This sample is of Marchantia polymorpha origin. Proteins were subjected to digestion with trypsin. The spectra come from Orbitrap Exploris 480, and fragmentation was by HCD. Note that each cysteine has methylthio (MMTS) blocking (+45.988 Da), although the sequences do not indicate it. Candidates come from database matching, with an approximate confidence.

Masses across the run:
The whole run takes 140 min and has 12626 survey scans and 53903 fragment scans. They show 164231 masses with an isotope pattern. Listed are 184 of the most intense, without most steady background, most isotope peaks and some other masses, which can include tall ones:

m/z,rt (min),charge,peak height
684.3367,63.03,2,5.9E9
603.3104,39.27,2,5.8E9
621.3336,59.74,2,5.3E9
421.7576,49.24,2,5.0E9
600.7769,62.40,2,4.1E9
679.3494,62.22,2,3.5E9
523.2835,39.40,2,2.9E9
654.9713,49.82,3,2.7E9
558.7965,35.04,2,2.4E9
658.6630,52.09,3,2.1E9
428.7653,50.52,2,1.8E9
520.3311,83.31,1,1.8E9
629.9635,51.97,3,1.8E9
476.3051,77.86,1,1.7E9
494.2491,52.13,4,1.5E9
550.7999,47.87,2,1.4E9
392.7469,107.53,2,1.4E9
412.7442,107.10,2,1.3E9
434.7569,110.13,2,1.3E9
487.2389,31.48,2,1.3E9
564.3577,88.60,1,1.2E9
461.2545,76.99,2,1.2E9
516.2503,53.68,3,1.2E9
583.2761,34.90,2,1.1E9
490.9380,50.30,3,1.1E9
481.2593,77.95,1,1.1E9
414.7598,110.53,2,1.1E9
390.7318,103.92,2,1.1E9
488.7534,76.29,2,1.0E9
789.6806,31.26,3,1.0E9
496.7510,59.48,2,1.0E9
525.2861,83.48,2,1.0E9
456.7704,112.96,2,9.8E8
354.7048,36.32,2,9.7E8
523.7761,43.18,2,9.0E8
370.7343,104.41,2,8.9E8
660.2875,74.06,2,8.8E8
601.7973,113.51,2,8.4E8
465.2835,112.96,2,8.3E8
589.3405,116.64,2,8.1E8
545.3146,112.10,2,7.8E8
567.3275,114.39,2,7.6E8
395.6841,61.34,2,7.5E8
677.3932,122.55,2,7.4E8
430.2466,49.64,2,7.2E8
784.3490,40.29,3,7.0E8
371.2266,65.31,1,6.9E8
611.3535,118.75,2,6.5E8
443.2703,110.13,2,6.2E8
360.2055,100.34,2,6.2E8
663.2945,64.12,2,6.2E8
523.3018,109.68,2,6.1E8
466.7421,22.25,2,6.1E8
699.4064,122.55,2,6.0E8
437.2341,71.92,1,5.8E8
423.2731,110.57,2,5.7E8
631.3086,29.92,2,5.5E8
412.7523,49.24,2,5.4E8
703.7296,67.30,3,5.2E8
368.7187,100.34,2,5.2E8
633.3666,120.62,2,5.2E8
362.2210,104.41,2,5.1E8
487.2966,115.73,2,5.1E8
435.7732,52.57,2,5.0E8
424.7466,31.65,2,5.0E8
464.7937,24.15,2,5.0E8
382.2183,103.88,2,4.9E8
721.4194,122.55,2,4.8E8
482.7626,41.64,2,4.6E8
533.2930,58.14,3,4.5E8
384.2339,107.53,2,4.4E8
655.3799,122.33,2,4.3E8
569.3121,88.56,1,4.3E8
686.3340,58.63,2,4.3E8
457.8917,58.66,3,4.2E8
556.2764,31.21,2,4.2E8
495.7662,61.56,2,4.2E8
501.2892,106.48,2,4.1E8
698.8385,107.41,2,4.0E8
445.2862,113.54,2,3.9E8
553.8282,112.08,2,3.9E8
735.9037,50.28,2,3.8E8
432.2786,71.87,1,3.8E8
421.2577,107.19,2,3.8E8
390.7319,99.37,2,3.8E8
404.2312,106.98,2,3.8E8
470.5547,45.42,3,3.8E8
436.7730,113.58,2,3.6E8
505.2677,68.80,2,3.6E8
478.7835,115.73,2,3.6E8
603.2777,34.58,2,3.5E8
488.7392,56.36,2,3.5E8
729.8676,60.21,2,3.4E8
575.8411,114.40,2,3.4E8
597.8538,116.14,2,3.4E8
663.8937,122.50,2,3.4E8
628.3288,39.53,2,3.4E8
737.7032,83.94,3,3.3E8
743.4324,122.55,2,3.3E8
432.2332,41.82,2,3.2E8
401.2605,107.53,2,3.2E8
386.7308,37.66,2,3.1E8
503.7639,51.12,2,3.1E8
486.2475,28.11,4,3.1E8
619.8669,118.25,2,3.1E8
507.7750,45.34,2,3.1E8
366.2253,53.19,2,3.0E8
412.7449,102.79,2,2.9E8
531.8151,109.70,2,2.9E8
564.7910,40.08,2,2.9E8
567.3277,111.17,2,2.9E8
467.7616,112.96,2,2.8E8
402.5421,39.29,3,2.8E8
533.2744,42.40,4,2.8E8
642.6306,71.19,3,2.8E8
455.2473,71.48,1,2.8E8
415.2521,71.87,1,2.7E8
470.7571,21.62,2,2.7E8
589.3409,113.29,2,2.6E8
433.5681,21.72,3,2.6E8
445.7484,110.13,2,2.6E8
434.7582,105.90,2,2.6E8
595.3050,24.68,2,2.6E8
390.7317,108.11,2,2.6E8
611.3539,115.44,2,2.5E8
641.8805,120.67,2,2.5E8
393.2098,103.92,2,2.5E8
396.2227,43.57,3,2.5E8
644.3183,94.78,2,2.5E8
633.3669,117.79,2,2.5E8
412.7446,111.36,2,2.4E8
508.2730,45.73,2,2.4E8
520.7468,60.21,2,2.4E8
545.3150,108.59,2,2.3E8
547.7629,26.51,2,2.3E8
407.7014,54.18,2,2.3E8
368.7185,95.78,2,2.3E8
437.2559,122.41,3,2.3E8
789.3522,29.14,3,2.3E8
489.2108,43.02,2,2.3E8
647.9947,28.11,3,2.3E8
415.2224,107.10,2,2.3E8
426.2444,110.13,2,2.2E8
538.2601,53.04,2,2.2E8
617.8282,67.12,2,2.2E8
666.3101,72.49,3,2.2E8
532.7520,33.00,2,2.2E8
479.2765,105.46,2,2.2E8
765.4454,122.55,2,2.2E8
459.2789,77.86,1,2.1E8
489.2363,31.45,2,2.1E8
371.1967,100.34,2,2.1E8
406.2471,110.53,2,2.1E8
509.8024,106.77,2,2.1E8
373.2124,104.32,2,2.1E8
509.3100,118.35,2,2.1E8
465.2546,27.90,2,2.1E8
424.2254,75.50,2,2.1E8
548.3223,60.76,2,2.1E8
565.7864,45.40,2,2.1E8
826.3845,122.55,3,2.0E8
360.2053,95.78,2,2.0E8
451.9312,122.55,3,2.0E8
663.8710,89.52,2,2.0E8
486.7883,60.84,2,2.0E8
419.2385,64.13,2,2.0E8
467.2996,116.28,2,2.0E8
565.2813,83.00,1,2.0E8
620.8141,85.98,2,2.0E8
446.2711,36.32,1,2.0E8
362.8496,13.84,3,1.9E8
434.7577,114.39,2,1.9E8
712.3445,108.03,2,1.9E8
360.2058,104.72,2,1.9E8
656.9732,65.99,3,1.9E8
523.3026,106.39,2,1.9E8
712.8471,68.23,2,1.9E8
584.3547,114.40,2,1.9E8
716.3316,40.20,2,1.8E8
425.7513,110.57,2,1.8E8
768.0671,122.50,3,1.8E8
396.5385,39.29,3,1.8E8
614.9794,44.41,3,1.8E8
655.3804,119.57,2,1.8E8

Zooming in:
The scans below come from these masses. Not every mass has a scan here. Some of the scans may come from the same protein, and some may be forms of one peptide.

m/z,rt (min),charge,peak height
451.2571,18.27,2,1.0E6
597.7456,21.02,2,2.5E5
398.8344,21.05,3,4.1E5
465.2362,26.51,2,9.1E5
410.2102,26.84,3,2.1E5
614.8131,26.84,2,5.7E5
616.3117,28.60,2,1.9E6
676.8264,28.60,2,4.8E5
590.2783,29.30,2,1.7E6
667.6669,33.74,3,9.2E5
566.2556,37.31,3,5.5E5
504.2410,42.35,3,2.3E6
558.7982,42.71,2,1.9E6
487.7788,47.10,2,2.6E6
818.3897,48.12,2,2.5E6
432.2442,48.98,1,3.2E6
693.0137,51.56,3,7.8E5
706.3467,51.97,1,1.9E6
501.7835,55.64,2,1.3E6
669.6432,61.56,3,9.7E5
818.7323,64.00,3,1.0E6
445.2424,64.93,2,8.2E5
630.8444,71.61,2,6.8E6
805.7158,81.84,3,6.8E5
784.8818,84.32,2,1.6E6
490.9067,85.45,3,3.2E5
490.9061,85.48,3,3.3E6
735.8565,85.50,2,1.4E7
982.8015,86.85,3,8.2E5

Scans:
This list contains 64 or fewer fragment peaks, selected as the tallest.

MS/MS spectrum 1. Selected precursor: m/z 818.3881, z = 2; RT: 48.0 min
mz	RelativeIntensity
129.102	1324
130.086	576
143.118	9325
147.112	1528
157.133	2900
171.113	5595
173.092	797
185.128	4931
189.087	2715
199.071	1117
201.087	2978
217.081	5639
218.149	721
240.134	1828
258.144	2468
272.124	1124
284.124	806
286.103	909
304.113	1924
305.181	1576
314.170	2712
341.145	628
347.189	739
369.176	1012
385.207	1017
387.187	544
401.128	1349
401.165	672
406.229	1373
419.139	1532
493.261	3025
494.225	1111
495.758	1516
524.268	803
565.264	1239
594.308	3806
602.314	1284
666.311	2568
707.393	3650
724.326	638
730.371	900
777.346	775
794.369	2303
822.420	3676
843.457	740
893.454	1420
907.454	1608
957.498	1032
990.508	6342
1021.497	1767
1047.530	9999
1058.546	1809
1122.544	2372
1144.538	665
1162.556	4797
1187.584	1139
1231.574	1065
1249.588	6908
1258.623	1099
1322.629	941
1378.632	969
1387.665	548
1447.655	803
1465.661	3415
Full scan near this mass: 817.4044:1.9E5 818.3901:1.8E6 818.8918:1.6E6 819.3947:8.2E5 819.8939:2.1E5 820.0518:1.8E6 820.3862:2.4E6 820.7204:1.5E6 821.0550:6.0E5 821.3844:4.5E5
Assignment: AVSESDGPADLTSTSAK
Posterior probability: 99%
Identified fragments: y1 (147.112) | y2 (218.149) | y3 (305.181) | y4 (406.229) | y5 (493.261) | y6 (594.308) | y7 (707.393) | y8 (822.420) | y9 (893.454) | y10 (990.508) | y10^2+ (495.758) | y11 (1047.530) | y11^2+ (524.268) | y12 (1162.556) | y13 (1249.588) | y14 (1378.632) | y15 (1465.661) | b2 (171.113) | b3 (258.144) | b4 (387.187) | y1-18 (129.102) | y1-17 (130.086) | y12-18 (1144.538) | y13-18 (1231.574) | y15-18 (1447.655) | y15-18^2+ (724.326) | b3-18 (240.134) | b4-18 (369.176) | a2 (143.118) | internal TS (189.087) | internal SE-18 (199.071) | internal SE (217.081) | internal PAD (284.124) | internal SES-18 (286.103) | internal SES (304.113) | internal DGPA (341.145) | internal SESD (419.139)

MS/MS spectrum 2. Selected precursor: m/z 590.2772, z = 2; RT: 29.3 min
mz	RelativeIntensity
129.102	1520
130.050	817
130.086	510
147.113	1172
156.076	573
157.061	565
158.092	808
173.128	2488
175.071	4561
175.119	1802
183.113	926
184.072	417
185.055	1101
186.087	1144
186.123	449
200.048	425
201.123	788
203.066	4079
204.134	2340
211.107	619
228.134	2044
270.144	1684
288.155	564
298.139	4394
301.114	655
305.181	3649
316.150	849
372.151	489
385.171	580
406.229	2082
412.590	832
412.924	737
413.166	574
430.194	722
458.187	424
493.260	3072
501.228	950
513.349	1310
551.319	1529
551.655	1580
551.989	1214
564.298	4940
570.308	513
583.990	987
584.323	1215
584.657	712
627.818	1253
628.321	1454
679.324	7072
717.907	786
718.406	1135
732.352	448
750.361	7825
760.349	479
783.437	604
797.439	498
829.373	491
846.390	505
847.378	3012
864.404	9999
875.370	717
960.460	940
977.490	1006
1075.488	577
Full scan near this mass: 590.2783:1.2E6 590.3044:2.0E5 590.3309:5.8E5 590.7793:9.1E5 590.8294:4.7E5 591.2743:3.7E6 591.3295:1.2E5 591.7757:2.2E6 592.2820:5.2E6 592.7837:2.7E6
Assignment: DSLNADASTTGK
Posterior probability: 99%
Identified fragments: y1 (147.113) | y2 (204.134) | y3 (305.181) | y4 (406.229) | y5 (493.260) | y6 (564.298) | y7 (679.324) | y8 (750.361) | y9 (864.404) | y10 (977.490) | b2 (203.066) | b3 (316.150) | b4 (430.194) | b5 (501.228) | b9 (875.370) | y1-18 (129.102) | y1-17 (130.086) | y2-18 (186.123) | y8-18 (732.352) | y9-18 (846.390) | y9-17 (847.378) | y10-17 (960.460) | b2-18 (185.055) | b3-18 (298.139) | b4-17 (413.166) | a2 (175.071) | a3 (288.155) | internal NA-28 (158.092) | internal SL-28 (173.128) | internal SL-18 (183.113) | internal NA (186.087) | internal SL (201.123) | internal LN (228.134) | internal NAD (301.114) | internal NADA (372.151)

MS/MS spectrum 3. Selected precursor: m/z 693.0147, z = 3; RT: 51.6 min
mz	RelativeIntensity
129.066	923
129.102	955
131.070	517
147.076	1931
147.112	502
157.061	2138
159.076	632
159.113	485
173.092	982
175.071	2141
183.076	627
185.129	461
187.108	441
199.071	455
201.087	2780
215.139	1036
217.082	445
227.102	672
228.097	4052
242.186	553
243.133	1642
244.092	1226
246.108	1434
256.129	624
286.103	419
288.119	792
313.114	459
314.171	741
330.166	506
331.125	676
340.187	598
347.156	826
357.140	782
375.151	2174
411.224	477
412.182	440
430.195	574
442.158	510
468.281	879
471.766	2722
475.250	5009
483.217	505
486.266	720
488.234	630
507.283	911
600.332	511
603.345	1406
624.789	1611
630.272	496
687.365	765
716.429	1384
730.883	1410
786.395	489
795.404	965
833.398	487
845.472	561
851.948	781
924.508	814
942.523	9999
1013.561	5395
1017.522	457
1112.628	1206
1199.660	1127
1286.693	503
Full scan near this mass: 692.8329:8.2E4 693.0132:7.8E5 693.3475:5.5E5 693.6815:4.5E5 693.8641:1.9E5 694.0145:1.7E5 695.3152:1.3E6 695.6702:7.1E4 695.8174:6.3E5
Assignment: SSAELESSSSVAPELKPSGSK
Posterior probability: 99%
Identified fragments: y1 (147.112) | y5 (475.250) | y6 (603.345) | y7 (716.429) | y8 (845.472) | y9 (942.523) | y9^2+ (471.766) | y10 (1013.561) | y10^2+ (507.283) | y11 (1112.628) | y12 (1199.660) | y12^2+ (600.332) | y13 (1286.693) | y14^2+ (687.365) | y15^2+ (730.883) | y16^2+ (795.404) | y17^2+ (851.948) | b2 (175.071) | b3 (246.108) | b4 (375.151) | b5 (488.234) | y1-18 (129.102) | y9-18 (924.508) | y16-18^2+ (786.395) | b2-18 (157.061) | b3-18 (228.097) | b4-18 (357.140) | a2 (147.076) | a4 (347.156) | internal SA (159.076) | internal SV-28 (159.113) | internal AE-28 (173.092) | internal AE-18 (183.076) | internal SV (187.108) | internal ES-18 (199.071) | internal AE (201.087) | internal EL-28 (215.139) | internal ES (217.082) | internal PE (227.102) | internal LK (242.186) | internal EL (243.133) | internal SAE (288.119) | internal AEL (314.171) | internal LES (330.166) | internal PEL (340.187) | internal APEL (411.224) | internal PELK (468.281)

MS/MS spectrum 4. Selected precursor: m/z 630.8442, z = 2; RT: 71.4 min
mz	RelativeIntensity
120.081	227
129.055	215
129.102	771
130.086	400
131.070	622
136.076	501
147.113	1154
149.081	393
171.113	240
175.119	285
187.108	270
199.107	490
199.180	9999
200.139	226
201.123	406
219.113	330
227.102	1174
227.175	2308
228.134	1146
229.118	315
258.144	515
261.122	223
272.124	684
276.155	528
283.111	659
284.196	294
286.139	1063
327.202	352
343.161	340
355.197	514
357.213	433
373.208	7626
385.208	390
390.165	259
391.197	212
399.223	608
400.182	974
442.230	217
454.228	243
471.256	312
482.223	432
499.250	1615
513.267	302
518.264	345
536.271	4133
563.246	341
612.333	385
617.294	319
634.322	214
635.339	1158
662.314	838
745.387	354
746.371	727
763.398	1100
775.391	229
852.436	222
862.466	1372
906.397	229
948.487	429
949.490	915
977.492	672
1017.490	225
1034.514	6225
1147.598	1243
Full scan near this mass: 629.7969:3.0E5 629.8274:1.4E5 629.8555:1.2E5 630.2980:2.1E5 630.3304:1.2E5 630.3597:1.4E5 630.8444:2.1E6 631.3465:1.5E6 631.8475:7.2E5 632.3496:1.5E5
Assignment: LLGDVQVYPEK
Posterior probability: 99%
Identified fragments: y1 (147.113) | y2 (276.155) | y3 (373.208) | y4 (536.271) | y5 (635.339) | y6 (763.398) | y7 (862.466) | y8 (977.492) | y9 (1034.514) | y10 (1147.598) | b2 (227.175) | b3 (284.196) | b4 (399.223) | y1-18 (129.102) | y1-17 (130.086) | y2-18 (258.144) | y3-18 (355.197) | y4-18 (518.264) | y6-18 (745.387) | y6-17 (746.371) | y9-17 (1017.490) | a2 (199.180) | internal LG (171.113) | internal PE-28 (199.107) | internal VQ-28 (200.139) | internal PE (227.102) | internal VQ (228.134) | internal YP (261.122) | internal GDV (272.124) | internal LGD (286.139) | internal VQV (327.202) | internal DVQ (343.161) | internal LGDV (385.208) | internal YPE (390.165) | internal QVY (391.197) | internal GDVQ (400.182) | internal DVQV (442.230) | imm Y (136.076)

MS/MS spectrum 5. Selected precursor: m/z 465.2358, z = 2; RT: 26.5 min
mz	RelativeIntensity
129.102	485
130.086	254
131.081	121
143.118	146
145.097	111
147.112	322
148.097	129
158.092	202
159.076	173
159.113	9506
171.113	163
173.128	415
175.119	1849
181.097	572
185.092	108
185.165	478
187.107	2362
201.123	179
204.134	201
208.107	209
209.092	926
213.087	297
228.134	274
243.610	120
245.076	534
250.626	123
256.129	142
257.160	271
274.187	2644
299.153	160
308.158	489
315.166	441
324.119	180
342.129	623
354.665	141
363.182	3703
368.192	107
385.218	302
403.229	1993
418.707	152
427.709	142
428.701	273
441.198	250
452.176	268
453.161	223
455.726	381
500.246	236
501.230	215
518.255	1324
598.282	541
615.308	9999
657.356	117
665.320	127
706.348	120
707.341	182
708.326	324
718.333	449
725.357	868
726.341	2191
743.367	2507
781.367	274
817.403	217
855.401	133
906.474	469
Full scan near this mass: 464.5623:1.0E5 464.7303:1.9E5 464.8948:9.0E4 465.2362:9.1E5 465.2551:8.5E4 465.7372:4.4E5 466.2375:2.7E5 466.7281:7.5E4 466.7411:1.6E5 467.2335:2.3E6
Assignment: SVQPDEVR
Posterior probability: 99%
Identified fragments: y1 (175.119) | y2 (274.187) | y3 (403.229) | y4 (518.255) | y5 (615.308) | y5^2+ (308.158) | y6 (743.367) | b2 (187.107) | b3 (315.166) | y1-17 (158.092) | y2-17 (257.160) | y3-18 (385.218) | y4-18 (500.246) | y4-17 (501.230) | y4-18^2+ (250.626) | y5-17 (598.282) | y5-18^2+ (299.153) | y6-18 (725.357) | y6-17 (726.341) | y6-18^2+ (363.182) | a2 (159.113) | internal PD-28 (185.092) | internal PD (213.087) | internal VQ (228.134) | internal DE (245.076) | internal PDE-18 (324.119) | internal PDE (342.129) | internal PDEV (441.198)

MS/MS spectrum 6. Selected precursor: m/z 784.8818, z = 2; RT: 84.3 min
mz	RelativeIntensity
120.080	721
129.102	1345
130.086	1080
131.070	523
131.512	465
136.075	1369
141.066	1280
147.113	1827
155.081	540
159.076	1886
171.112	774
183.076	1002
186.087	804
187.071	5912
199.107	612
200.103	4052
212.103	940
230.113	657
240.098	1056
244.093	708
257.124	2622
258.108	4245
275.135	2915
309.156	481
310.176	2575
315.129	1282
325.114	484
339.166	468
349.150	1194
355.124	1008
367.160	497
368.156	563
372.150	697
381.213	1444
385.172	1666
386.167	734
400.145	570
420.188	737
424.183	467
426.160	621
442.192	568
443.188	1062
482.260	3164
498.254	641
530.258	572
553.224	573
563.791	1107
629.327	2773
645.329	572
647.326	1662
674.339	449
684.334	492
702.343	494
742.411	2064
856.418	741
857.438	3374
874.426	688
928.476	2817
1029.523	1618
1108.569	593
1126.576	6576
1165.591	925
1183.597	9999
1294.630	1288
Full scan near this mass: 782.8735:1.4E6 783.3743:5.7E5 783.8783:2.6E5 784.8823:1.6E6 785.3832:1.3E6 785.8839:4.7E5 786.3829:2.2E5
Assignment: ADAQGPTADLFTAYK
Posterior probability: 99%
Identified fragments: y1 (147.113) | y2 (310.176) | y3 (381.213) | y4 (482.260) | y5 (629.327) | y6 (742.411) | y7 (857.438) | y8 (928.476) | y9 (1029.523) | y10 (1126.576) | y10^2+ (563.791) | y11 (1183.597) | b2 (187.071) | b3 (258.108) | b4 (386.167) | b5 (443.188) | y1-18 (129.102) | y1-17 (130.086) | y10-18 (1108.569) | y11-18 (1165.591) | y12-17 (1294.630) | y12-18^2+ (647.326) | b3-18 (240.098) | b4-18 (368.156) | b5-17 (426.160) | a2 (159.076) | a3 (230.113) | internal GP (155.081) | internal PT-28 (171.112) | internal QG (186.087) | internal PT (199.107) | internal AQ (200.103) | internal AQG (257.124) | internal DAQ (315.129) | internal DAQG (372.150) | internal PTAD (385.172) | internal PTADL (498.254) | imm F (120.080) | imm Y (136.075)

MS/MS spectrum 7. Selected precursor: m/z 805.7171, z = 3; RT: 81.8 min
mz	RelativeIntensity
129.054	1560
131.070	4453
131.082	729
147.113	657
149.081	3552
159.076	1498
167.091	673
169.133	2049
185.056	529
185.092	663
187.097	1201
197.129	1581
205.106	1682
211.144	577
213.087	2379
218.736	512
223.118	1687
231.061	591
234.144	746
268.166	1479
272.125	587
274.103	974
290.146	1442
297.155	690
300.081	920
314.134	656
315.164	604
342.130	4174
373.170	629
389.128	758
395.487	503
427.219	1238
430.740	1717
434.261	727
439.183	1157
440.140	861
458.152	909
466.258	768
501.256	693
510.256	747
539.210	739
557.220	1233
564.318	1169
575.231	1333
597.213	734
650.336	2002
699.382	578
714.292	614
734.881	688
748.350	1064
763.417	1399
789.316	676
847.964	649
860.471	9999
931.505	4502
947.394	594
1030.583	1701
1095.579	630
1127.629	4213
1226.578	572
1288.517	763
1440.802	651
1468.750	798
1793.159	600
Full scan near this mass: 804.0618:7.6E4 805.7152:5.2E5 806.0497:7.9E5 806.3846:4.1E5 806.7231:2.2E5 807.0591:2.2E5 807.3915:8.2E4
Assignment: SADDSVVDGTPDEPVAPLSETVSK
Posterior probability: 99%
Identified fragments: y1 (147.113) | y2 (234.144) | y4 (434.261) | y6 (650.336) | y7 (763.417) | y8 (860.471) | y8^2+ (430.740) | y9 (931.505) | y9^2+ (466.258) | y10 (1030.583) | y11 (1127.629) | y11^2+ (564.318) | y14 (1468.750) | y14^2+ (734.881) | b2 (159.076) | b3 (274.103) | b4 (389.128) | b6 (575.231) | b10 (947.394) | b13 (1288.517) | b5-18 (458.152) | b6-18 (557.220) | a2 (131.082) | internal PV-28 (169.133) | internal PD-28 (185.092) | internal PV (197.129) | internal PL (211.144) | internal PD (213.087) | internal DD (231.061) | internal PVA (268.166) | internal VDG (272.125) | internal TPD (314.134) | internal PDE (342.130) | internal VDGT (373.170) | internal PLSE (427.219) | internal PDEP (439.183)

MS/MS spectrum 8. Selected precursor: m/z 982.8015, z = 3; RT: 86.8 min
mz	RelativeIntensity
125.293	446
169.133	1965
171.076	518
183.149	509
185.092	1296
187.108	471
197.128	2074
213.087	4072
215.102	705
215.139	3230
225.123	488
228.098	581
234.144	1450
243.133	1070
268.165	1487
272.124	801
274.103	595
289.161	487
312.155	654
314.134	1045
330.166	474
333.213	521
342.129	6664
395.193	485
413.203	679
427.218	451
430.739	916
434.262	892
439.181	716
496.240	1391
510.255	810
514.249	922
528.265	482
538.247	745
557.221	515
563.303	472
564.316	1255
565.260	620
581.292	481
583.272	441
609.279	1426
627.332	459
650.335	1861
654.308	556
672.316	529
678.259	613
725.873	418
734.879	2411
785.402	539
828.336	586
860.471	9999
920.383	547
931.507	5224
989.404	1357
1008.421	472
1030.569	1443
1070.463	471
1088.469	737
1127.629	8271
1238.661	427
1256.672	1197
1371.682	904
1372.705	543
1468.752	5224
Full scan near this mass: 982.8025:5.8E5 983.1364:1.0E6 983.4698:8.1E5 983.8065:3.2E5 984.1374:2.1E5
Compared with scan 7, the neutral mass is about 531.25 Da heavier. The peaks in common include that scan's y8, y8^2+, y9, y10, y11, y11^2+, y14 and y14^2+. Moved by the same mass: scan 7's b4 to 920.383 (b9 here).
Assignment: EISTTSADDSVVDGTPDEPVAPLSETVSK
Posterior probability: 99%
Identified fragments: y2 (234.144) | y3 (333.213) | y4 (434.262) | y5 (563.303) | y6 (650.335) | y8 (860.471) | y8^2+ (430.739) | y9 (931.507) | y10 (1030.569) | y11 (1127.629) | y11^2+ (564.316) | y12 (1256.672) | y14 (1468.752) | y14^2+ (734.879) | y15^2+ (785.402) | b2 (243.133) | b3 (330.166) | b9 (920.383) | y12-18 (1238.661) | y14-18^2+ (725.873) | b2-18 (225.123) | b3-18 (312.155) | b4-18 (413.203) | b5-18 (514.249) | b7-18 (672.316) | b10-18 (989.404) | b11-18 (1088.469) | a2 (215.139) | internal PV-28 (169.133) | internal PD-28 (185.092) | internal SV (187.108) | internal PV (197.128) | internal PD (213.087) | internal VD (215.102) | internal PVA (268.165) | internal VDG (272.124) | internal SAD (274.103) | internal TPD (314.134) | internal PDE (342.129) | internal PLSE (427.218) | internal PDEP (439.181) | internal PLSET (528.265) | internal PDEPV (538.247) | internal PLSETV (627.332)

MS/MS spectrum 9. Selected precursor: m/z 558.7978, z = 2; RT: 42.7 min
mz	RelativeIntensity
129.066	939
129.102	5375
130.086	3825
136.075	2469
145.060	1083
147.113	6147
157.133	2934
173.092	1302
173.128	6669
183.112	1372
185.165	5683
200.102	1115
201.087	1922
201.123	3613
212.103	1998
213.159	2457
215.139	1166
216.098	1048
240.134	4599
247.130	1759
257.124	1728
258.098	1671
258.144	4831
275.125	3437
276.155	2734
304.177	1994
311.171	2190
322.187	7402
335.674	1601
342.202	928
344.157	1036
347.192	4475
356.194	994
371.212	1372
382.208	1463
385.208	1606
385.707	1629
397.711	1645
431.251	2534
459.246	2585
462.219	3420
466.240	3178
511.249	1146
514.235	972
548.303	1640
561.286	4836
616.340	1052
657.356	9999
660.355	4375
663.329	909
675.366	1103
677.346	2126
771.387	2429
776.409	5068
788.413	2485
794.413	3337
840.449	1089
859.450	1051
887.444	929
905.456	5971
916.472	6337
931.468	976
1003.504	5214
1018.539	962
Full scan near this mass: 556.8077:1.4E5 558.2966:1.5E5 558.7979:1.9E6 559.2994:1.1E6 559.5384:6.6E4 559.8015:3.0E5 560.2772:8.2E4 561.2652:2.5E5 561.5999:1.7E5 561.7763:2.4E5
Assignment: LSGAQVVDAEK
Posterior probability: 99%
Identified fragments: y1 (147.113) | y2 (276.155) | y3 (347.192) | y4 (462.219) | y5 (561.286) | y6 (660.355) | y7 (788.413) | y8 (859.450) | y9 (916.472) | y10 (1003.504) | b2 (201.123) | b3 (258.144) | y1-18 (129.102) | y1-17 (130.086) | y7-17 (771.387) | y7-18^2+ (385.707) | b2-18 (183.112) | b3-18 (240.134) | b4-18 (311.171) | a2 (173.128) | internal GA (129.066) | internal SG (145.060) | internal AE-28 (173.092) | internal AQ (200.102) | internal AE (201.087) | internal SGA (216.098) | internal GAQ (257.124) | internal SGAQ (344.157) | internal GAQV (356.194) | internal VVDA (385.208)

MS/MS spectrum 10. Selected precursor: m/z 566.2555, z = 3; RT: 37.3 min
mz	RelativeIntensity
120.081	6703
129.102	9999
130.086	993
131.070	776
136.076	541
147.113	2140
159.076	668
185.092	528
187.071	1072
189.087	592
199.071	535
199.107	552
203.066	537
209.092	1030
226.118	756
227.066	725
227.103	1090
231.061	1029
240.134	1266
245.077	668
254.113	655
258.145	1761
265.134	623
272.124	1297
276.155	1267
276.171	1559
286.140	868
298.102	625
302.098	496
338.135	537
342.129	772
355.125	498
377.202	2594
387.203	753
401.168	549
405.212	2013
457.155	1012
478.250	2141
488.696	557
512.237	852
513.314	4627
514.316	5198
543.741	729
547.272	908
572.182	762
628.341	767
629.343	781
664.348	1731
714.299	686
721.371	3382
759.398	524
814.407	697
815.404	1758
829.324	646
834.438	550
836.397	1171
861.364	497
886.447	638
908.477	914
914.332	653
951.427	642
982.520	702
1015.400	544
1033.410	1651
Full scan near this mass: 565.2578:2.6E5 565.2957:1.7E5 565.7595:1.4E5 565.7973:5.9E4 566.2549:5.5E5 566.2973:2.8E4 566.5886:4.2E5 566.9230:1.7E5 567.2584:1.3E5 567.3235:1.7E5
Assignment: not identified

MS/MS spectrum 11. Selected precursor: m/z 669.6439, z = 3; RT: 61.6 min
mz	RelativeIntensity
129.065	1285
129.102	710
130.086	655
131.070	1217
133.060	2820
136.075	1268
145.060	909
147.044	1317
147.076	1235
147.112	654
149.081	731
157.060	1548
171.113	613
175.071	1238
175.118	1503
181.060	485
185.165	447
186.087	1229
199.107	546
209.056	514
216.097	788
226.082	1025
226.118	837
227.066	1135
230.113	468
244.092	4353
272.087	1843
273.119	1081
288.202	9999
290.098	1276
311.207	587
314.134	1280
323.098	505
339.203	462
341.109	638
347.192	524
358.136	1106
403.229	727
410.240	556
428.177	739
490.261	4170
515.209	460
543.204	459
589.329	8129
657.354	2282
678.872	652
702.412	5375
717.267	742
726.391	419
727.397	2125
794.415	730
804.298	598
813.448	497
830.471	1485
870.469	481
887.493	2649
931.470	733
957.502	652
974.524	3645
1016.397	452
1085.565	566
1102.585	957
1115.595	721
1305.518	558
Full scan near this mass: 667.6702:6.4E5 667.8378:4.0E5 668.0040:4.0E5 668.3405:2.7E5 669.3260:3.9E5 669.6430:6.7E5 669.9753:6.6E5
Assignment: SSDPTDNSTQSGQIVSDIR
Posterior probability: 99%
Identified fragments: y1 (175.118) | y2 (288.202) | y3 (403.229) | y4 (490.261) | y5 (589.329) | y6 (702.412) | y7 (830.471) | y8 (887.493) | y9 (974.524) | y10 (1102.585) | b2 (175.071) | b3 (290.098) | b7 (717.267) | b8 (804.298) | b13 (1305.518) | y7-17 (813.448) | y8-17 (870.469) | y9-17 (957.502) | y10-17 (1085.565) | b2-18 (157.060) | b3-18 (272.087) | a2 (147.076) | internal SG (145.060) | internal PT-28 (171.113) | internal GQ (186.087) | internal PT (199.107) | internal QS (216.097) | internal TQ (230.113) | internal QSG (273.119) | internal DPT (314.134) | internal PTDN (428.177) | internal PTDNS (515.209)

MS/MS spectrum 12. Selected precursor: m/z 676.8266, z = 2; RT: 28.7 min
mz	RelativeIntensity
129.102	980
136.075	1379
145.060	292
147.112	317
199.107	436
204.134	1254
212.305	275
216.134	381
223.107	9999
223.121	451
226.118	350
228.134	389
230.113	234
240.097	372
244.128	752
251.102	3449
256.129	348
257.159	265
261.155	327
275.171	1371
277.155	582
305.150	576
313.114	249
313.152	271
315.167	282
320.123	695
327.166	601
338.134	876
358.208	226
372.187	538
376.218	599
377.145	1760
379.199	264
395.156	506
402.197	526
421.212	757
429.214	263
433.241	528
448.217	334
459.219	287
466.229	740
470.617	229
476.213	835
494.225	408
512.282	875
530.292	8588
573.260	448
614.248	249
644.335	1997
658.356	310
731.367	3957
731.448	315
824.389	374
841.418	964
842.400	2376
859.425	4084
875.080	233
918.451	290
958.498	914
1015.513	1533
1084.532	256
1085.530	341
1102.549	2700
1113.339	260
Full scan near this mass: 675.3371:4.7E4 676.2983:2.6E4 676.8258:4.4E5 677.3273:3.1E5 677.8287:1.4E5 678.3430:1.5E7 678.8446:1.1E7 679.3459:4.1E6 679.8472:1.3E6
Assignment: SYSGVQSNPGTAGK
Posterior probability: 99%
Identified fragments: y1 (147.112) | y2 (204.134) | y3 (275.171) | y4 (376.218) | y5 (433.241) | y6 (530.292) | y7 (644.335) | y8 (731.367) | y9 (859.425) | y10 (958.498) | y11 (1015.513) | y12 (1102.549) | b2 (251.102) | b3 (338.134) | b4 (395.156) | b5 (494.225) | y1-18 (129.102) | y3-18 (257.159) | y4-18 (358.208) | y6-18 (512.282) | y9-18 (841.418) | y9-17 (842.400) | y9-18^2+ (421.212) | y12-18 (1084.532) | y12-17 (1085.530) | b3-18 (320.123) | b4-18 (377.145) | b5-18 (476.213) | a2 (223.107) | a5 (466.229) | internal SG (145.060) | internal SGV-18 (226.118) | internal VQ (228.134) | internal GTA (230.113) | internal SGV (244.128) | internal PGT (256.129) | internal VQS (315.167) | internal PGTA (327.166) | internal SGVQ (372.187) | imm Y (136.075)

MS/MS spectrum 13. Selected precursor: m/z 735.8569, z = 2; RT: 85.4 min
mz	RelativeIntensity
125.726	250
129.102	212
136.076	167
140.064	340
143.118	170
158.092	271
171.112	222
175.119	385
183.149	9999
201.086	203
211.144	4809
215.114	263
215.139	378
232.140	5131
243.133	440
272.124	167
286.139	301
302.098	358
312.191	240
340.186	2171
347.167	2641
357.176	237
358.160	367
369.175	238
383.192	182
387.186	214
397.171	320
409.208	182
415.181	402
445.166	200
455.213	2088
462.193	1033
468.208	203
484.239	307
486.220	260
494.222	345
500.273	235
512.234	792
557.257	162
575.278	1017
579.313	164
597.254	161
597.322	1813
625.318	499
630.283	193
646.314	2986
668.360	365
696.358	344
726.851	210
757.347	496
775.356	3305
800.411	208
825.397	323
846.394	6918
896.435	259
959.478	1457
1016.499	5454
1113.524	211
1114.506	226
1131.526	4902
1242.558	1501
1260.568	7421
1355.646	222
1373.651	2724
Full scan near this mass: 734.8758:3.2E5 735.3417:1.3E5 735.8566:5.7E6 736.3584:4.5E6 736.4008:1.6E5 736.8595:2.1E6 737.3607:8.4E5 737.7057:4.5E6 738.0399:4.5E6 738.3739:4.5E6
Assignment: PLEDGLAEAIDDGR
Posterior probability: 99%
Identified fragments: y1 (175.119) | y2 (232.140) | y3 (347.167) | y4 (462.193) | y5 (575.278) | y6 (646.314) | y7 (775.356) | y8 (846.394) | y9 (959.478) | y10 (1016.499) | y11 (1131.526) | y12 (1260.568) | y13 (1373.651) | b2 (211.144) | b3 (340.186) | b4 (455.213) | b5 (512.234) | b6 (625.318) | b7 (696.358) | b8 (825.397) | b9 (896.435) | y1-17 (158.092) | y2-17 (215.114) | y4-17 (445.166) | y7-18 (757.347) | y11-18 (1113.524) | y11-17 (1114.506) | y12-18 (1242.558) | y13-18 (1355.646) | b5-18 (494.222) | a2 (183.149) | a3 (312.191) | a5 (484.239) | a6 (597.322) | a7 (668.360) | p-18^2+ (726.851) | internal GL-28 (143.118) | internal GL (171.112) | internal AE (201.086) | internal LE-28 (215.139) | internal LE (243.133) | internal AEA (272.124) | internal DGL (286.139) | internal EDG (302.098) | internal DGLA (357.176) | internal LED (358.160) | internal LEDG (415.181)

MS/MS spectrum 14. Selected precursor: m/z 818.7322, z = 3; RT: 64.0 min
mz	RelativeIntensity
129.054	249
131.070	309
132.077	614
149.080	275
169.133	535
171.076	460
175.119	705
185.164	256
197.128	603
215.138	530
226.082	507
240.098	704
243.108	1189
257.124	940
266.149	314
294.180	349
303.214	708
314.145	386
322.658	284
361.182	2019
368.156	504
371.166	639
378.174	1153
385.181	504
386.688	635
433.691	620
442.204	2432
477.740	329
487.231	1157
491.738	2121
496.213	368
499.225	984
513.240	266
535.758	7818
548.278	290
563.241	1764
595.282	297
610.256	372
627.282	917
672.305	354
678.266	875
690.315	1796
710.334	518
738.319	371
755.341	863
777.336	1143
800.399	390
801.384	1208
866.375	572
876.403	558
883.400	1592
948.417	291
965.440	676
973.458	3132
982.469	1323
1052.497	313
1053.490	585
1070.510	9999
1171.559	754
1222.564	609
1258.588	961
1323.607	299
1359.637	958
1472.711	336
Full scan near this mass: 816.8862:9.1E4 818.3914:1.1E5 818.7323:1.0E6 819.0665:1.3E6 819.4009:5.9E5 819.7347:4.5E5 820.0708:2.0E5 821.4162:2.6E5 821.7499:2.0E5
Assignment: NQQQQQQVLTSTPPVVDSDGER
Posterior probability: 99%
Identified fragments: y1 (175.119) | y3 (361.182) | y5 (563.241) | y6 (678.266) | y7 (777.336) | y8 (876.403) | y9 (973.458) | y9^2+ (487.231) | y10 (1070.510) | y10^2+ (535.758) | y11 (1171.559) | y12 (1258.588) | y13 (1359.637) | y14 (1472.711) | b2 (243.108) | b3 (371.166) | b4 (499.225) | b5 (627.282) | b6 (755.341) | b7 (883.400) | b8 (982.469) | y10-18 (1052.497) | y10-17 (1053.490) | b2-17 (226.082) | b5-17 (610.256) | b6-17 (738.319) | b7-17 (866.375) | b8-17 (965.440) | internal PV-28 (169.133) | internal PV (197.128) | internal LT (215.138) | internal QQ (257.124) | internal PPV (294.180) | internal QQQ (385.181) | internal QQQQ (513.240)

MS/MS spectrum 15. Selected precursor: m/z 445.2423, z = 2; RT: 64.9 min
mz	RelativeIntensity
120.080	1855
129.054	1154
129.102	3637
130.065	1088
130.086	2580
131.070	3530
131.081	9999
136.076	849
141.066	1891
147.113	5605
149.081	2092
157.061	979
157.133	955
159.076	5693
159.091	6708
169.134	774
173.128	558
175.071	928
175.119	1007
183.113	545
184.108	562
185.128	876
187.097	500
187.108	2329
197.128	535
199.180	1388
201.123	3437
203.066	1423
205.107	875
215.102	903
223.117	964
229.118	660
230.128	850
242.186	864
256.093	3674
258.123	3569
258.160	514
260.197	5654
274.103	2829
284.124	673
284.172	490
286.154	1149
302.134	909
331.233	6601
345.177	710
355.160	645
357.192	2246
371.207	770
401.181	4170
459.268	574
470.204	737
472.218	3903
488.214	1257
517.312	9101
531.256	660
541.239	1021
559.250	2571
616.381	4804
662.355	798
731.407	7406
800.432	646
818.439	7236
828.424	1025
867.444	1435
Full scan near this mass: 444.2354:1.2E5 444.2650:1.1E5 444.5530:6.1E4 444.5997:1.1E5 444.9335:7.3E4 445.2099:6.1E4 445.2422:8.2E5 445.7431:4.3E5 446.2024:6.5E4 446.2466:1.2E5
Assignment: ASDVWALK
Posterior probability: 99%
Identified fragments: y1 (147.113) | y2 (260.197) | y3 (331.233) | y4 (517.312) | y5 (616.381) | y6 (731.407) | y7 (818.439) | b2 (159.076) | b3 (274.103) | b5 (559.250) | y1-18 (129.102) | y1-17 (130.086) | y2-18 (242.186) | y7-18 (800.432) | b2-18 (141.066) | b3-18 (256.093) | b4-18 (355.160) | b5-18 (541.239) | a2 (131.081) | a5 (531.256) | internal AL-28 (157.133) | internal SD-28 (175.071) | internal AL (185.128) | internal DV-28 (187.108) | internal SD (203.066) | internal DV (215.102) | internal WA-28 (230.128) | internal WA (258.123) | internal VW-28 (258.160) | internal SDV-18 (284.124) | internal VW (286.154) | internal SDV (302.134) | internal VWA (357.192) | internal WAL (371.207) | internal DVW (401.181) | internal DVWA (472.218) | internal SDVW (488.214) | imm W (159.091)

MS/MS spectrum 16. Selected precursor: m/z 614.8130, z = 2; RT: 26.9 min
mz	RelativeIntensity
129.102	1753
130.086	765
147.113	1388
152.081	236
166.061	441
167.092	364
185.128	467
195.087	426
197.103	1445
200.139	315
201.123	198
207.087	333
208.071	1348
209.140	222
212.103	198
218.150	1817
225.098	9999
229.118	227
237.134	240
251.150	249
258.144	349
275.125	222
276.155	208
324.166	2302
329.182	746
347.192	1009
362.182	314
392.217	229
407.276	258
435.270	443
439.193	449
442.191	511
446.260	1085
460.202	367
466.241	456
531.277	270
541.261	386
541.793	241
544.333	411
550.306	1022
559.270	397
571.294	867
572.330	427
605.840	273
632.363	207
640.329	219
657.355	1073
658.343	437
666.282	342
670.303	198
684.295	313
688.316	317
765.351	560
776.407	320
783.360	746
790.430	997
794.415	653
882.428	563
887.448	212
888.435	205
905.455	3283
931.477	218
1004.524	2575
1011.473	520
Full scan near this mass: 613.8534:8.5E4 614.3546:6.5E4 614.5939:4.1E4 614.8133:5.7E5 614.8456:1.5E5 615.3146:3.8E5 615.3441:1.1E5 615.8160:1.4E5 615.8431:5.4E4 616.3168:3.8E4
Assignment: SHVN[Deamidated]GTSVVEAK
Posterior probability: 99%
Identified fragments: y1 (147.113) | y2 (218.150) | y3 (347.192) | y4 (446.260) | y6 (632.363) | y8 (790.430) | y9 (905.455) | y10 (1004.524) | y11^2+ (571.294) | b2 (225.098) | b3 (324.166) | b4 (439.193) | b7 (684.295) | b8 (783.360) | b9 (882.428) | b10 (1011.473) | y1-18 (129.102) | y1-17 (130.086) | y2-18 (200.139) | y2-17 (201.123) | y3-18 (329.182) | y9-18 (887.448) | y9-17 (888.435) | b2-18 (207.087) | b7-18 (666.282) | b8-18 (765.351) | a2 (197.103) | internal HV-28 (209.140) | internal VE (229.118) | internal HV (237.134)

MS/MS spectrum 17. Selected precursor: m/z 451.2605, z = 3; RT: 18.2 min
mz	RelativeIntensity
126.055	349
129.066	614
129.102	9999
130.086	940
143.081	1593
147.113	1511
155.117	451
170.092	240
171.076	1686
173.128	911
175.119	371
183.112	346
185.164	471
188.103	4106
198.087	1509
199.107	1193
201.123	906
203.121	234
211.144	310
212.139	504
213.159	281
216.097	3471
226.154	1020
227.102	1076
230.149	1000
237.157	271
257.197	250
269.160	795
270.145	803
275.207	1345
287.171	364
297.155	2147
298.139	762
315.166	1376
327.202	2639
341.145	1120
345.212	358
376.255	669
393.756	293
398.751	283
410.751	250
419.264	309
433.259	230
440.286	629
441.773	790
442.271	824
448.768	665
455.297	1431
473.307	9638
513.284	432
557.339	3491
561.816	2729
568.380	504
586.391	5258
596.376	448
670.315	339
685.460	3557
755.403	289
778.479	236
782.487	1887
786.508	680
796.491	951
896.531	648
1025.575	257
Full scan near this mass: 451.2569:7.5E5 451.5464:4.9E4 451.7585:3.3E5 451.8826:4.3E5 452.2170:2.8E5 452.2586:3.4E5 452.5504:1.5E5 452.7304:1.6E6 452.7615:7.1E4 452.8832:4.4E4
Assignment: TKPENPKPAITR
Posterior probability: 99%
Identified fragments: y1 (175.119) | y5 (557.339) | y7 (782.487) | y8 (896.531) | y8^2+ (448.768) | y9 (1025.575) | y10^2+ (561.816) | b2 (230.149) | b3 (327.202) | b2-18 (212.139)
Probably mixed in: NTVIPTKK (2+), giving y1 (147.113) | b2 (216.097) | y2 (275.207) | b3 (315.166) | y3 (376.255) | y4 (473.307) | y5 (586.391) | y6 (685.460) | y7 (786.508)

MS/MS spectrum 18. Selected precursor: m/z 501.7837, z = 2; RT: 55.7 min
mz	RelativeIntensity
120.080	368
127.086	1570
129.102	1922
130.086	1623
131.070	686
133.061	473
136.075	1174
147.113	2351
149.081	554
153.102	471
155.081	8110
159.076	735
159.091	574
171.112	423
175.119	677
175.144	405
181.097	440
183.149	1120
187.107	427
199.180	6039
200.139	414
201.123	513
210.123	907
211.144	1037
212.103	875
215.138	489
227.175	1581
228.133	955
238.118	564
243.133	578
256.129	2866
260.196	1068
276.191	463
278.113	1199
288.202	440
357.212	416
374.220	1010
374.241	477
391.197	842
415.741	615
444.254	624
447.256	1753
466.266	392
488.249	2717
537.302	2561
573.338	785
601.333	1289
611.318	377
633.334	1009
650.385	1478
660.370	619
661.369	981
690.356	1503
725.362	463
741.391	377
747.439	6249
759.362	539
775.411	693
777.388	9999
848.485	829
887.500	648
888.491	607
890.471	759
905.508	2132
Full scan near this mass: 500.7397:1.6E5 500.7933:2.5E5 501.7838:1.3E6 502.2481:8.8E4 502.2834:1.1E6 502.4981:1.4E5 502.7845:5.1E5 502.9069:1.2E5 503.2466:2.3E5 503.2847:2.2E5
Assignment: PGTPLYNIK
Posterior probability: 99%
Identified fragments: y1 (147.113) | y2 (260.196) | y3 (374.241) | y4 (537.302) | y5 (650.385) | y6 (747.439) | y6^2+ (374.220) | y7 (848.485) | y8 (905.508) | b2 (155.081) | b3 (256.129) | b5 (466.266) | y1-18 (129.102) | y1-17 (130.086) | y3-17 (357.212) | y7-18^2+ (415.741) | y8-18 (887.500) | y8-18^2+ (444.254) | b3-18 (238.118) | b6-18 (611.318) | b7-18 (725.362) | a2 (127.086) | a3 (228.133) | internal GT (159.076) | internal PL-28 (183.149) | internal PL (211.144) | internal YN (278.113) | internal LYN (391.197) | internal PLYN (488.249) | internal PLYNI (601.333) | imm Y (136.075)

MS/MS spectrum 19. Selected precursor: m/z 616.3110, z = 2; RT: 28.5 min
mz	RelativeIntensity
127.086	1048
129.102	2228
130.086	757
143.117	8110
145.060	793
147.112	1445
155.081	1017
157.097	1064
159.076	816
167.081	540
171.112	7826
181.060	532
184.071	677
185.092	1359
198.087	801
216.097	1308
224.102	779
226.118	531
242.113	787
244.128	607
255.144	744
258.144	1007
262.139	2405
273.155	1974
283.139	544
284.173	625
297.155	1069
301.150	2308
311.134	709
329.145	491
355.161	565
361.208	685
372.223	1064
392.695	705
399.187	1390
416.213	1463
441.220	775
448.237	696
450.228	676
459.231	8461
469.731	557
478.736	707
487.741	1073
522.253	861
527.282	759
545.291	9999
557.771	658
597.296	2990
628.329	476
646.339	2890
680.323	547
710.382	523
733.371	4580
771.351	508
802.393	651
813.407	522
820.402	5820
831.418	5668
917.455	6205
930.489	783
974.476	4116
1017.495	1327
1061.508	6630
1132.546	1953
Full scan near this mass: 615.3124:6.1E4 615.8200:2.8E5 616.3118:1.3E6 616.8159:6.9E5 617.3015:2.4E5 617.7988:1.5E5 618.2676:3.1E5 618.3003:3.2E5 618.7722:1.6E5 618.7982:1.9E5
Assignment: VASGPSSTPSVDK
Posterior probability: 99%
Identified fragments: y1 (147.112) | y2 (262.139) | y3 (361.208) | y4 (448.237) | y5 (545.291) | y6 (646.339) | y7 (733.371) | y8 (820.402) | y9 (917.455) | y9^2+ (459.231) | y10 (974.476) | y10^2+ (487.741) | y11 (1061.508) | y12 (1132.546) | b2 (171.112) | b3 (258.144) | y1-18 (129.102) | y1-17 (130.086) | y2-18 (244.128) | y5-18 (527.282) | y6-18 (628.329) | y8-18 (802.393) | y9-18^2+ (450.228) | y10-18^2+ (478.736) | y11-18^2+ (522.253) | y12-18^2+ (557.771) | b4-18 (297.155) | a2 (143.117) | internal GP-28 (127.086) | internal SG (145.060) | internal GP (155.081) | internal PS-28 (157.097) | internal AS (159.076) | internal PS-18 (167.081) | internal PS (185.092) | internal ASG-18 (198.087) | internal ASG (216.097) | internal SGP-18 (224.102) | internal SGP (242.113) | internal SGPS (329.145) | internal PSVD (399.187)

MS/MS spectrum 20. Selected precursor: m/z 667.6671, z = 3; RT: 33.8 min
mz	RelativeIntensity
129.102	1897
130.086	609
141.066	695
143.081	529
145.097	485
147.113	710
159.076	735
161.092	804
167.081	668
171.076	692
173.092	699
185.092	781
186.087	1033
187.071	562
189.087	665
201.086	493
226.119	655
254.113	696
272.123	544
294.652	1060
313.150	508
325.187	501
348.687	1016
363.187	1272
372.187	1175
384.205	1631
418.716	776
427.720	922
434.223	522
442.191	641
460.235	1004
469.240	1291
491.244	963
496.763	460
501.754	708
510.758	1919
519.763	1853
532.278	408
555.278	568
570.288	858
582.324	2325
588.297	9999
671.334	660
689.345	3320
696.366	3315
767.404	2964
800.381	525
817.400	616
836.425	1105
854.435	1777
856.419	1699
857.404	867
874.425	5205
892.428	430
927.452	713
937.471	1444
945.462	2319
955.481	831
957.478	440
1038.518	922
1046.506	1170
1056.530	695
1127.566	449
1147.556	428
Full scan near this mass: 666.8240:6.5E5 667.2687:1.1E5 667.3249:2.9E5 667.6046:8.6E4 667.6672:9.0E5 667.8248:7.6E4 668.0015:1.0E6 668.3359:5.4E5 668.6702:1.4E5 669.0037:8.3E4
Assignment: KGDAPINASTTAGQTPGASEK
Posterior probability: 99%
Identified fragments: y1 (147.113) | y3 (363.187) | y4 (434.223) | y5 (491.244) | y6 (588.297) | y6^2+ (294.652) | y7 (689.345) | y8 (817.400) | y9 (874.425) | y10 (945.462) | y11 (1046.506) | y12 (1147.556) | b4 (372.187) | b5 (469.240) | b6 (582.324) | b7 (696.366) | b7^2+ (348.687) | b8 (767.404) | b8^2+ (384.205) | b9 (854.435) | b9^2+ (427.720) | b10 (955.481) | b11 (1056.530) | b12 (1127.566) | y1-18 (129.102) | y1-17 (130.086) | y3-18^2+ (173.092) | y6-18 (570.288) | y7-18 (671.334) | y8-17 (800.381) | y9-18 (856.419) | y9-17 (857.404) | y10-18 (927.452) | b5-18^2+ (226.119) | b9-18 (836.425) | b9-18^2+ (418.716) | b10-18 (937.471) | b11-18 (1038.518) | b11-18^2+ (519.763) | b12-18^2+ (555.278) | internal AS-18 (141.066) | internal AS (159.076) | internal ST-28 (161.092) | internal ST-18 (171.076) | internal NA (186.087) | internal DA (187.071) | internal ST (189.087) | internal PGAS (313.150) | internal PIN (325.187) | internal PGASE (442.191)

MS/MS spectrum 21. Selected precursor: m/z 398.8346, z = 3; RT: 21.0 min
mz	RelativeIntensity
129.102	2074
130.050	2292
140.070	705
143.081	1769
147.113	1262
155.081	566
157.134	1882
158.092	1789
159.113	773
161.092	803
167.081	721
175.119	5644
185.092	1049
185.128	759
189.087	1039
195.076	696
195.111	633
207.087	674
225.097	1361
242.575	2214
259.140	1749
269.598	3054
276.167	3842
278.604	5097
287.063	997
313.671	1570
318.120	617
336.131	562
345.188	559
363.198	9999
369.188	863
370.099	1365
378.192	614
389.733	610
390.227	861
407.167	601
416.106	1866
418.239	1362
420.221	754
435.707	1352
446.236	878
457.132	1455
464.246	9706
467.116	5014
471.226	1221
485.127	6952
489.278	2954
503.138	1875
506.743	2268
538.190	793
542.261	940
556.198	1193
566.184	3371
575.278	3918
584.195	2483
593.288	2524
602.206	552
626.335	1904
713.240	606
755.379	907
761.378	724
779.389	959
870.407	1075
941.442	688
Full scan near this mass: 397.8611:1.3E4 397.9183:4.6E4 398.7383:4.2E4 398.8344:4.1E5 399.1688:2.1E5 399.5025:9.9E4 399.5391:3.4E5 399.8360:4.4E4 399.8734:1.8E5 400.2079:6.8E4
Assignment: ECHSVETSTR
Posterior probability: 99%
Identified fragments: y1 (175.119) | y2 (276.167) | y3 (363.198) | y4 (464.246) | y5 (593.288) | y7 (779.389) | b3 (416.106) | b4 (503.138) | b5 (602.206) | y1-17 (158.092) | y2-17 (259.140) | y3-18 (345.188) | y4-18 (446.236) | y5-18 (575.278) | y7-18 (761.378) | b4-18 (485.127) | b5-18 (584.195) | b6-18 (713.240) | internal TS-28 (161.092) | internal TS (189.087) | internal HS-18 (207.087) | internal HS (225.097) | internal CH (287.063)
Probably mixed in: LAAADEHAAATR (3+), giving b2 (185.128) | y4 (418.239) | y5 (489.278) | y6 (626.335) | y7 (755.379) | y8 (870.407) | y9 (941.442)

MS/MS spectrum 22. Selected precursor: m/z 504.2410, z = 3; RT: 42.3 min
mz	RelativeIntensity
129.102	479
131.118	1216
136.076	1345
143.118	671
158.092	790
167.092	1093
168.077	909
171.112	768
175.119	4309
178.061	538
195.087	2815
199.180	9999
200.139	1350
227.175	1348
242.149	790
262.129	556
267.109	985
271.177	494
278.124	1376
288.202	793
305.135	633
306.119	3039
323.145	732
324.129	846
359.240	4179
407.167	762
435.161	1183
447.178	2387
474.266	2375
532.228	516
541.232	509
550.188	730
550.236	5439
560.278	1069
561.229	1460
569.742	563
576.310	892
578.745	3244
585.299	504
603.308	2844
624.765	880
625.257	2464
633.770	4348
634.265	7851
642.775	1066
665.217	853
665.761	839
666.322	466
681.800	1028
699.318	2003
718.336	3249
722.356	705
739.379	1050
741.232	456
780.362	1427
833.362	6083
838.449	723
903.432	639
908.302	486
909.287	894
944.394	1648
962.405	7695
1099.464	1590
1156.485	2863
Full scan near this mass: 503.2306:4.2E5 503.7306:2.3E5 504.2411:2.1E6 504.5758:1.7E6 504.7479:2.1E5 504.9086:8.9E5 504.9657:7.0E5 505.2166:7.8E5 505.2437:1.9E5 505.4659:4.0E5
Assignment: LLQGHEDDEDAIR
Posterior probability: 99%
Identified fragments: y1 (175.119) | y2 (288.202) | y3 (359.240) | y4 (474.266) | y5 (603.308) | y6 (718.336) | y7 (833.362) | y8 (962.405) | y9 (1099.464) | y9^2+ (550.236) | y10 (1156.485) | y10^2+ (578.745) | y11^2+ (642.775) | y12^2+ (699.318) | b2 (227.175) | y1-17 (158.092) | y2-17 (271.177) | y5-18 (585.299) | y8-18 (944.394) | y9-18^2+ (541.232) | y10-18^2+ (569.742) | y11-18^2+ (633.770) | y11-17^2+ (634.265) | a2 (199.180) | internal GH-28 (167.092) | internal GH (195.087) | internal LQ (242.149) | internal HE (267.109) | internal GHE-18 (306.119) | internal QGH (323.145) | internal GHE (324.129)

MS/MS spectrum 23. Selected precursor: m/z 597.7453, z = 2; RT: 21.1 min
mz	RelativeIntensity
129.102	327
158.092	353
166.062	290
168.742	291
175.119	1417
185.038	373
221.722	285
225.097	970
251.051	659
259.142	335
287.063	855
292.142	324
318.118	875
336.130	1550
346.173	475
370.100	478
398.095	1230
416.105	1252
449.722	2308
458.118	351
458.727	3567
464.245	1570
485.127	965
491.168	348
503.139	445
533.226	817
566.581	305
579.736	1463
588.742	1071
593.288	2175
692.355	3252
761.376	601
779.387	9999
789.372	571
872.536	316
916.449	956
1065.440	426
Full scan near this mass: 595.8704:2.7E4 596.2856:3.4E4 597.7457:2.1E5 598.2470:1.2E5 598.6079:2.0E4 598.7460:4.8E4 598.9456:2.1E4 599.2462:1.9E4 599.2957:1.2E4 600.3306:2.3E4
Same neutral mass as scan 21, in a different charge state and at about the same time. The peaks in common include scan 21's b3, b4, y1, y4, y5 and y7.
Assignment: ECHSVETSTR
Posterior probability: 99%
Identified fragments: y1 (175.119) | y4 (464.245) | y5 (593.288) | y6 (692.355) | y7 (779.387) | y8 (916.449) | y8^2+ (458.727) | y9 (1065.440) | y9^2+ (533.226) | b3 (416.105) | b4 (503.139) | y1-17 (158.092) | y2-17 (259.142) | y3-17 (346.173) | y7-18 (761.376) | y8-18^2+ (449.722) | b3-18 (398.095) | b4-18 (485.127) | a2 (251.051) | p-18^2+ (588.742) | internal HS (225.097) | internal CH (287.063)

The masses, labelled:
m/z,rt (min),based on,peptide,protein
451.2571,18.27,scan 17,TKPENPKPAITR,Eukaryotic translation initiation factor 4 gamma 2 (A0A176VZX5)
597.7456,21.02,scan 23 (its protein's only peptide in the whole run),ECHSVETSTR,Uncharacterized protein (A0AAF6B0F5) (rests on one peptide)
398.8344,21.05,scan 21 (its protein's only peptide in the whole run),ECHSVETSTR,Uncharacterized protein (A0AAF6B0F5) (rests on one peptide)
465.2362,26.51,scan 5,SVQPDEVR,Uncharacterized protein (A0AAF6B882)
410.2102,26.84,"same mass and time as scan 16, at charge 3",SHVN[Deamidated]GTSVVEAK,Eukaryotic translation initiation factor 4 gamma 2 (A0A176VZX5)
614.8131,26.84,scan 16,SHVN[Deamidated]GTSVVEAK,Eukaryotic translation initiation factor 4 gamma 2 (A0A176VZX5)
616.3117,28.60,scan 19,VASGPSSTPSVDK,Eukaryotic translation initiation factor 4 gamma 2 (A0A176VZX5)
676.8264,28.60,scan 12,SYSGVQSNPGTAGK,Eukaryotic translation initiation factor 4 gamma 2 (A0A176VZX5)
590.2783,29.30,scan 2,DSLNADASTTGK,Eukaryotic translation initiation factor 4 gamma 2 (A0A176VZX5)
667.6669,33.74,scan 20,KGDAPINASTTAGQTPGASEK,Eukaryotic translation initiation factor 4 gamma 2 (A0A176VZX5)
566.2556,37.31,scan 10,unknown,-
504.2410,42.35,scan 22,LLQGHEDDEDAIR,Uncharacterized protein (A0AAF6B882)
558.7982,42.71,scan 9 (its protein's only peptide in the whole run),LSGAQVVDAEK,Uncharacterized protein (A0A176VVK0) (rests on one peptide)
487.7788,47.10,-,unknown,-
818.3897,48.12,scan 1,AVSESDGPADLTSTSAK,Eukaryotic translation initiation factor 4 gamma 2 (A0A176VZX5)
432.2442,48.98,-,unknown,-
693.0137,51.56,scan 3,SSAELESSSSVAPELKPSGSK,Eukaryotic translation initiation factor 4 gamma 2 (A0A176VZX5)
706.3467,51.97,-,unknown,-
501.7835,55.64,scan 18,PGTPLYNIK,Tr-type G domain-containing protein (A0A176VGF7)
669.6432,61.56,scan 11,SSDPTDNSTQSGQIVSDIR,Tr-type G domain-containing protein (A0A176VGF7)
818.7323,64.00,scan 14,NQQQQQQVLTSTPPVVDSDGER,Eukaryotic translation initiation factor 4 gamma 2 (A0A176VZX5)
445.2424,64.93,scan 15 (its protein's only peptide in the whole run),ASDVWALK,Malectin-like domain-containing protein (A0A176VSB2) (rests on one peptide)
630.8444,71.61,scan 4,LLGDVQVYPEK,Tr-type G domain-containing protein (A0A176VGF7)
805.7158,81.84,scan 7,SADDSVVDGTPDEPVAPLSETVSK,Eukaryotic translation initiation factor 4 gamma 2 (A0A176VZX5)
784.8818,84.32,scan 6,ADAQGPTADLFTAYK,Eukaryotic translation initiation factor 4 gamma 2 (A0A176VZX5)
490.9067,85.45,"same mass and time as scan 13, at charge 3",PLEDGLAEAIDDGR,Tr-type G domain-containing protein (A0A176VGF7)
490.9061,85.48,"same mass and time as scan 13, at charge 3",PLEDGLAEAIDDGR,Tr-type G domain-containing protein (A0A176VGF7)
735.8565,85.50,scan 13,PLEDGLAEAIDDGR,Tr-type G domain-containing protein (A0A176VGF7)
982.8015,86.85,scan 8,EISTTSADDSVVDGTPDEPVAPLSETVSK,Eukaryotic translation initiation factor 4 gamma 2 (A0A176VZX5)

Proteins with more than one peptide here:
- Scans 1, 2, 3, 6, 7, 8, 12, 14, 16, 17, 19 and 20: 12 peptides of Eukaryotic translation initiation factor 4 gamma 2 (AXG93_2145s1300, A0A176VZX5). These scans cover residues 856-880, 893-935, 948-961, 1038-1049, 1193-1250, 1417-1437 and 1448-1462 of its 2629 residues.
- Scans 4, 11, 13 and 18: 4 peptides of Tr-type G domain-containing protein (AXG93_1040s1360, A0A176VGF7). These scans cover residues 196-206, 593-606, 762-770 and 806-824 of its 843 residues.
- Scans 5 and 22: 2 peptides of Uncharacterized protein (Mp_4g09780, A0AAF6B882). These scans cover residues 476-496 of its 499 residues.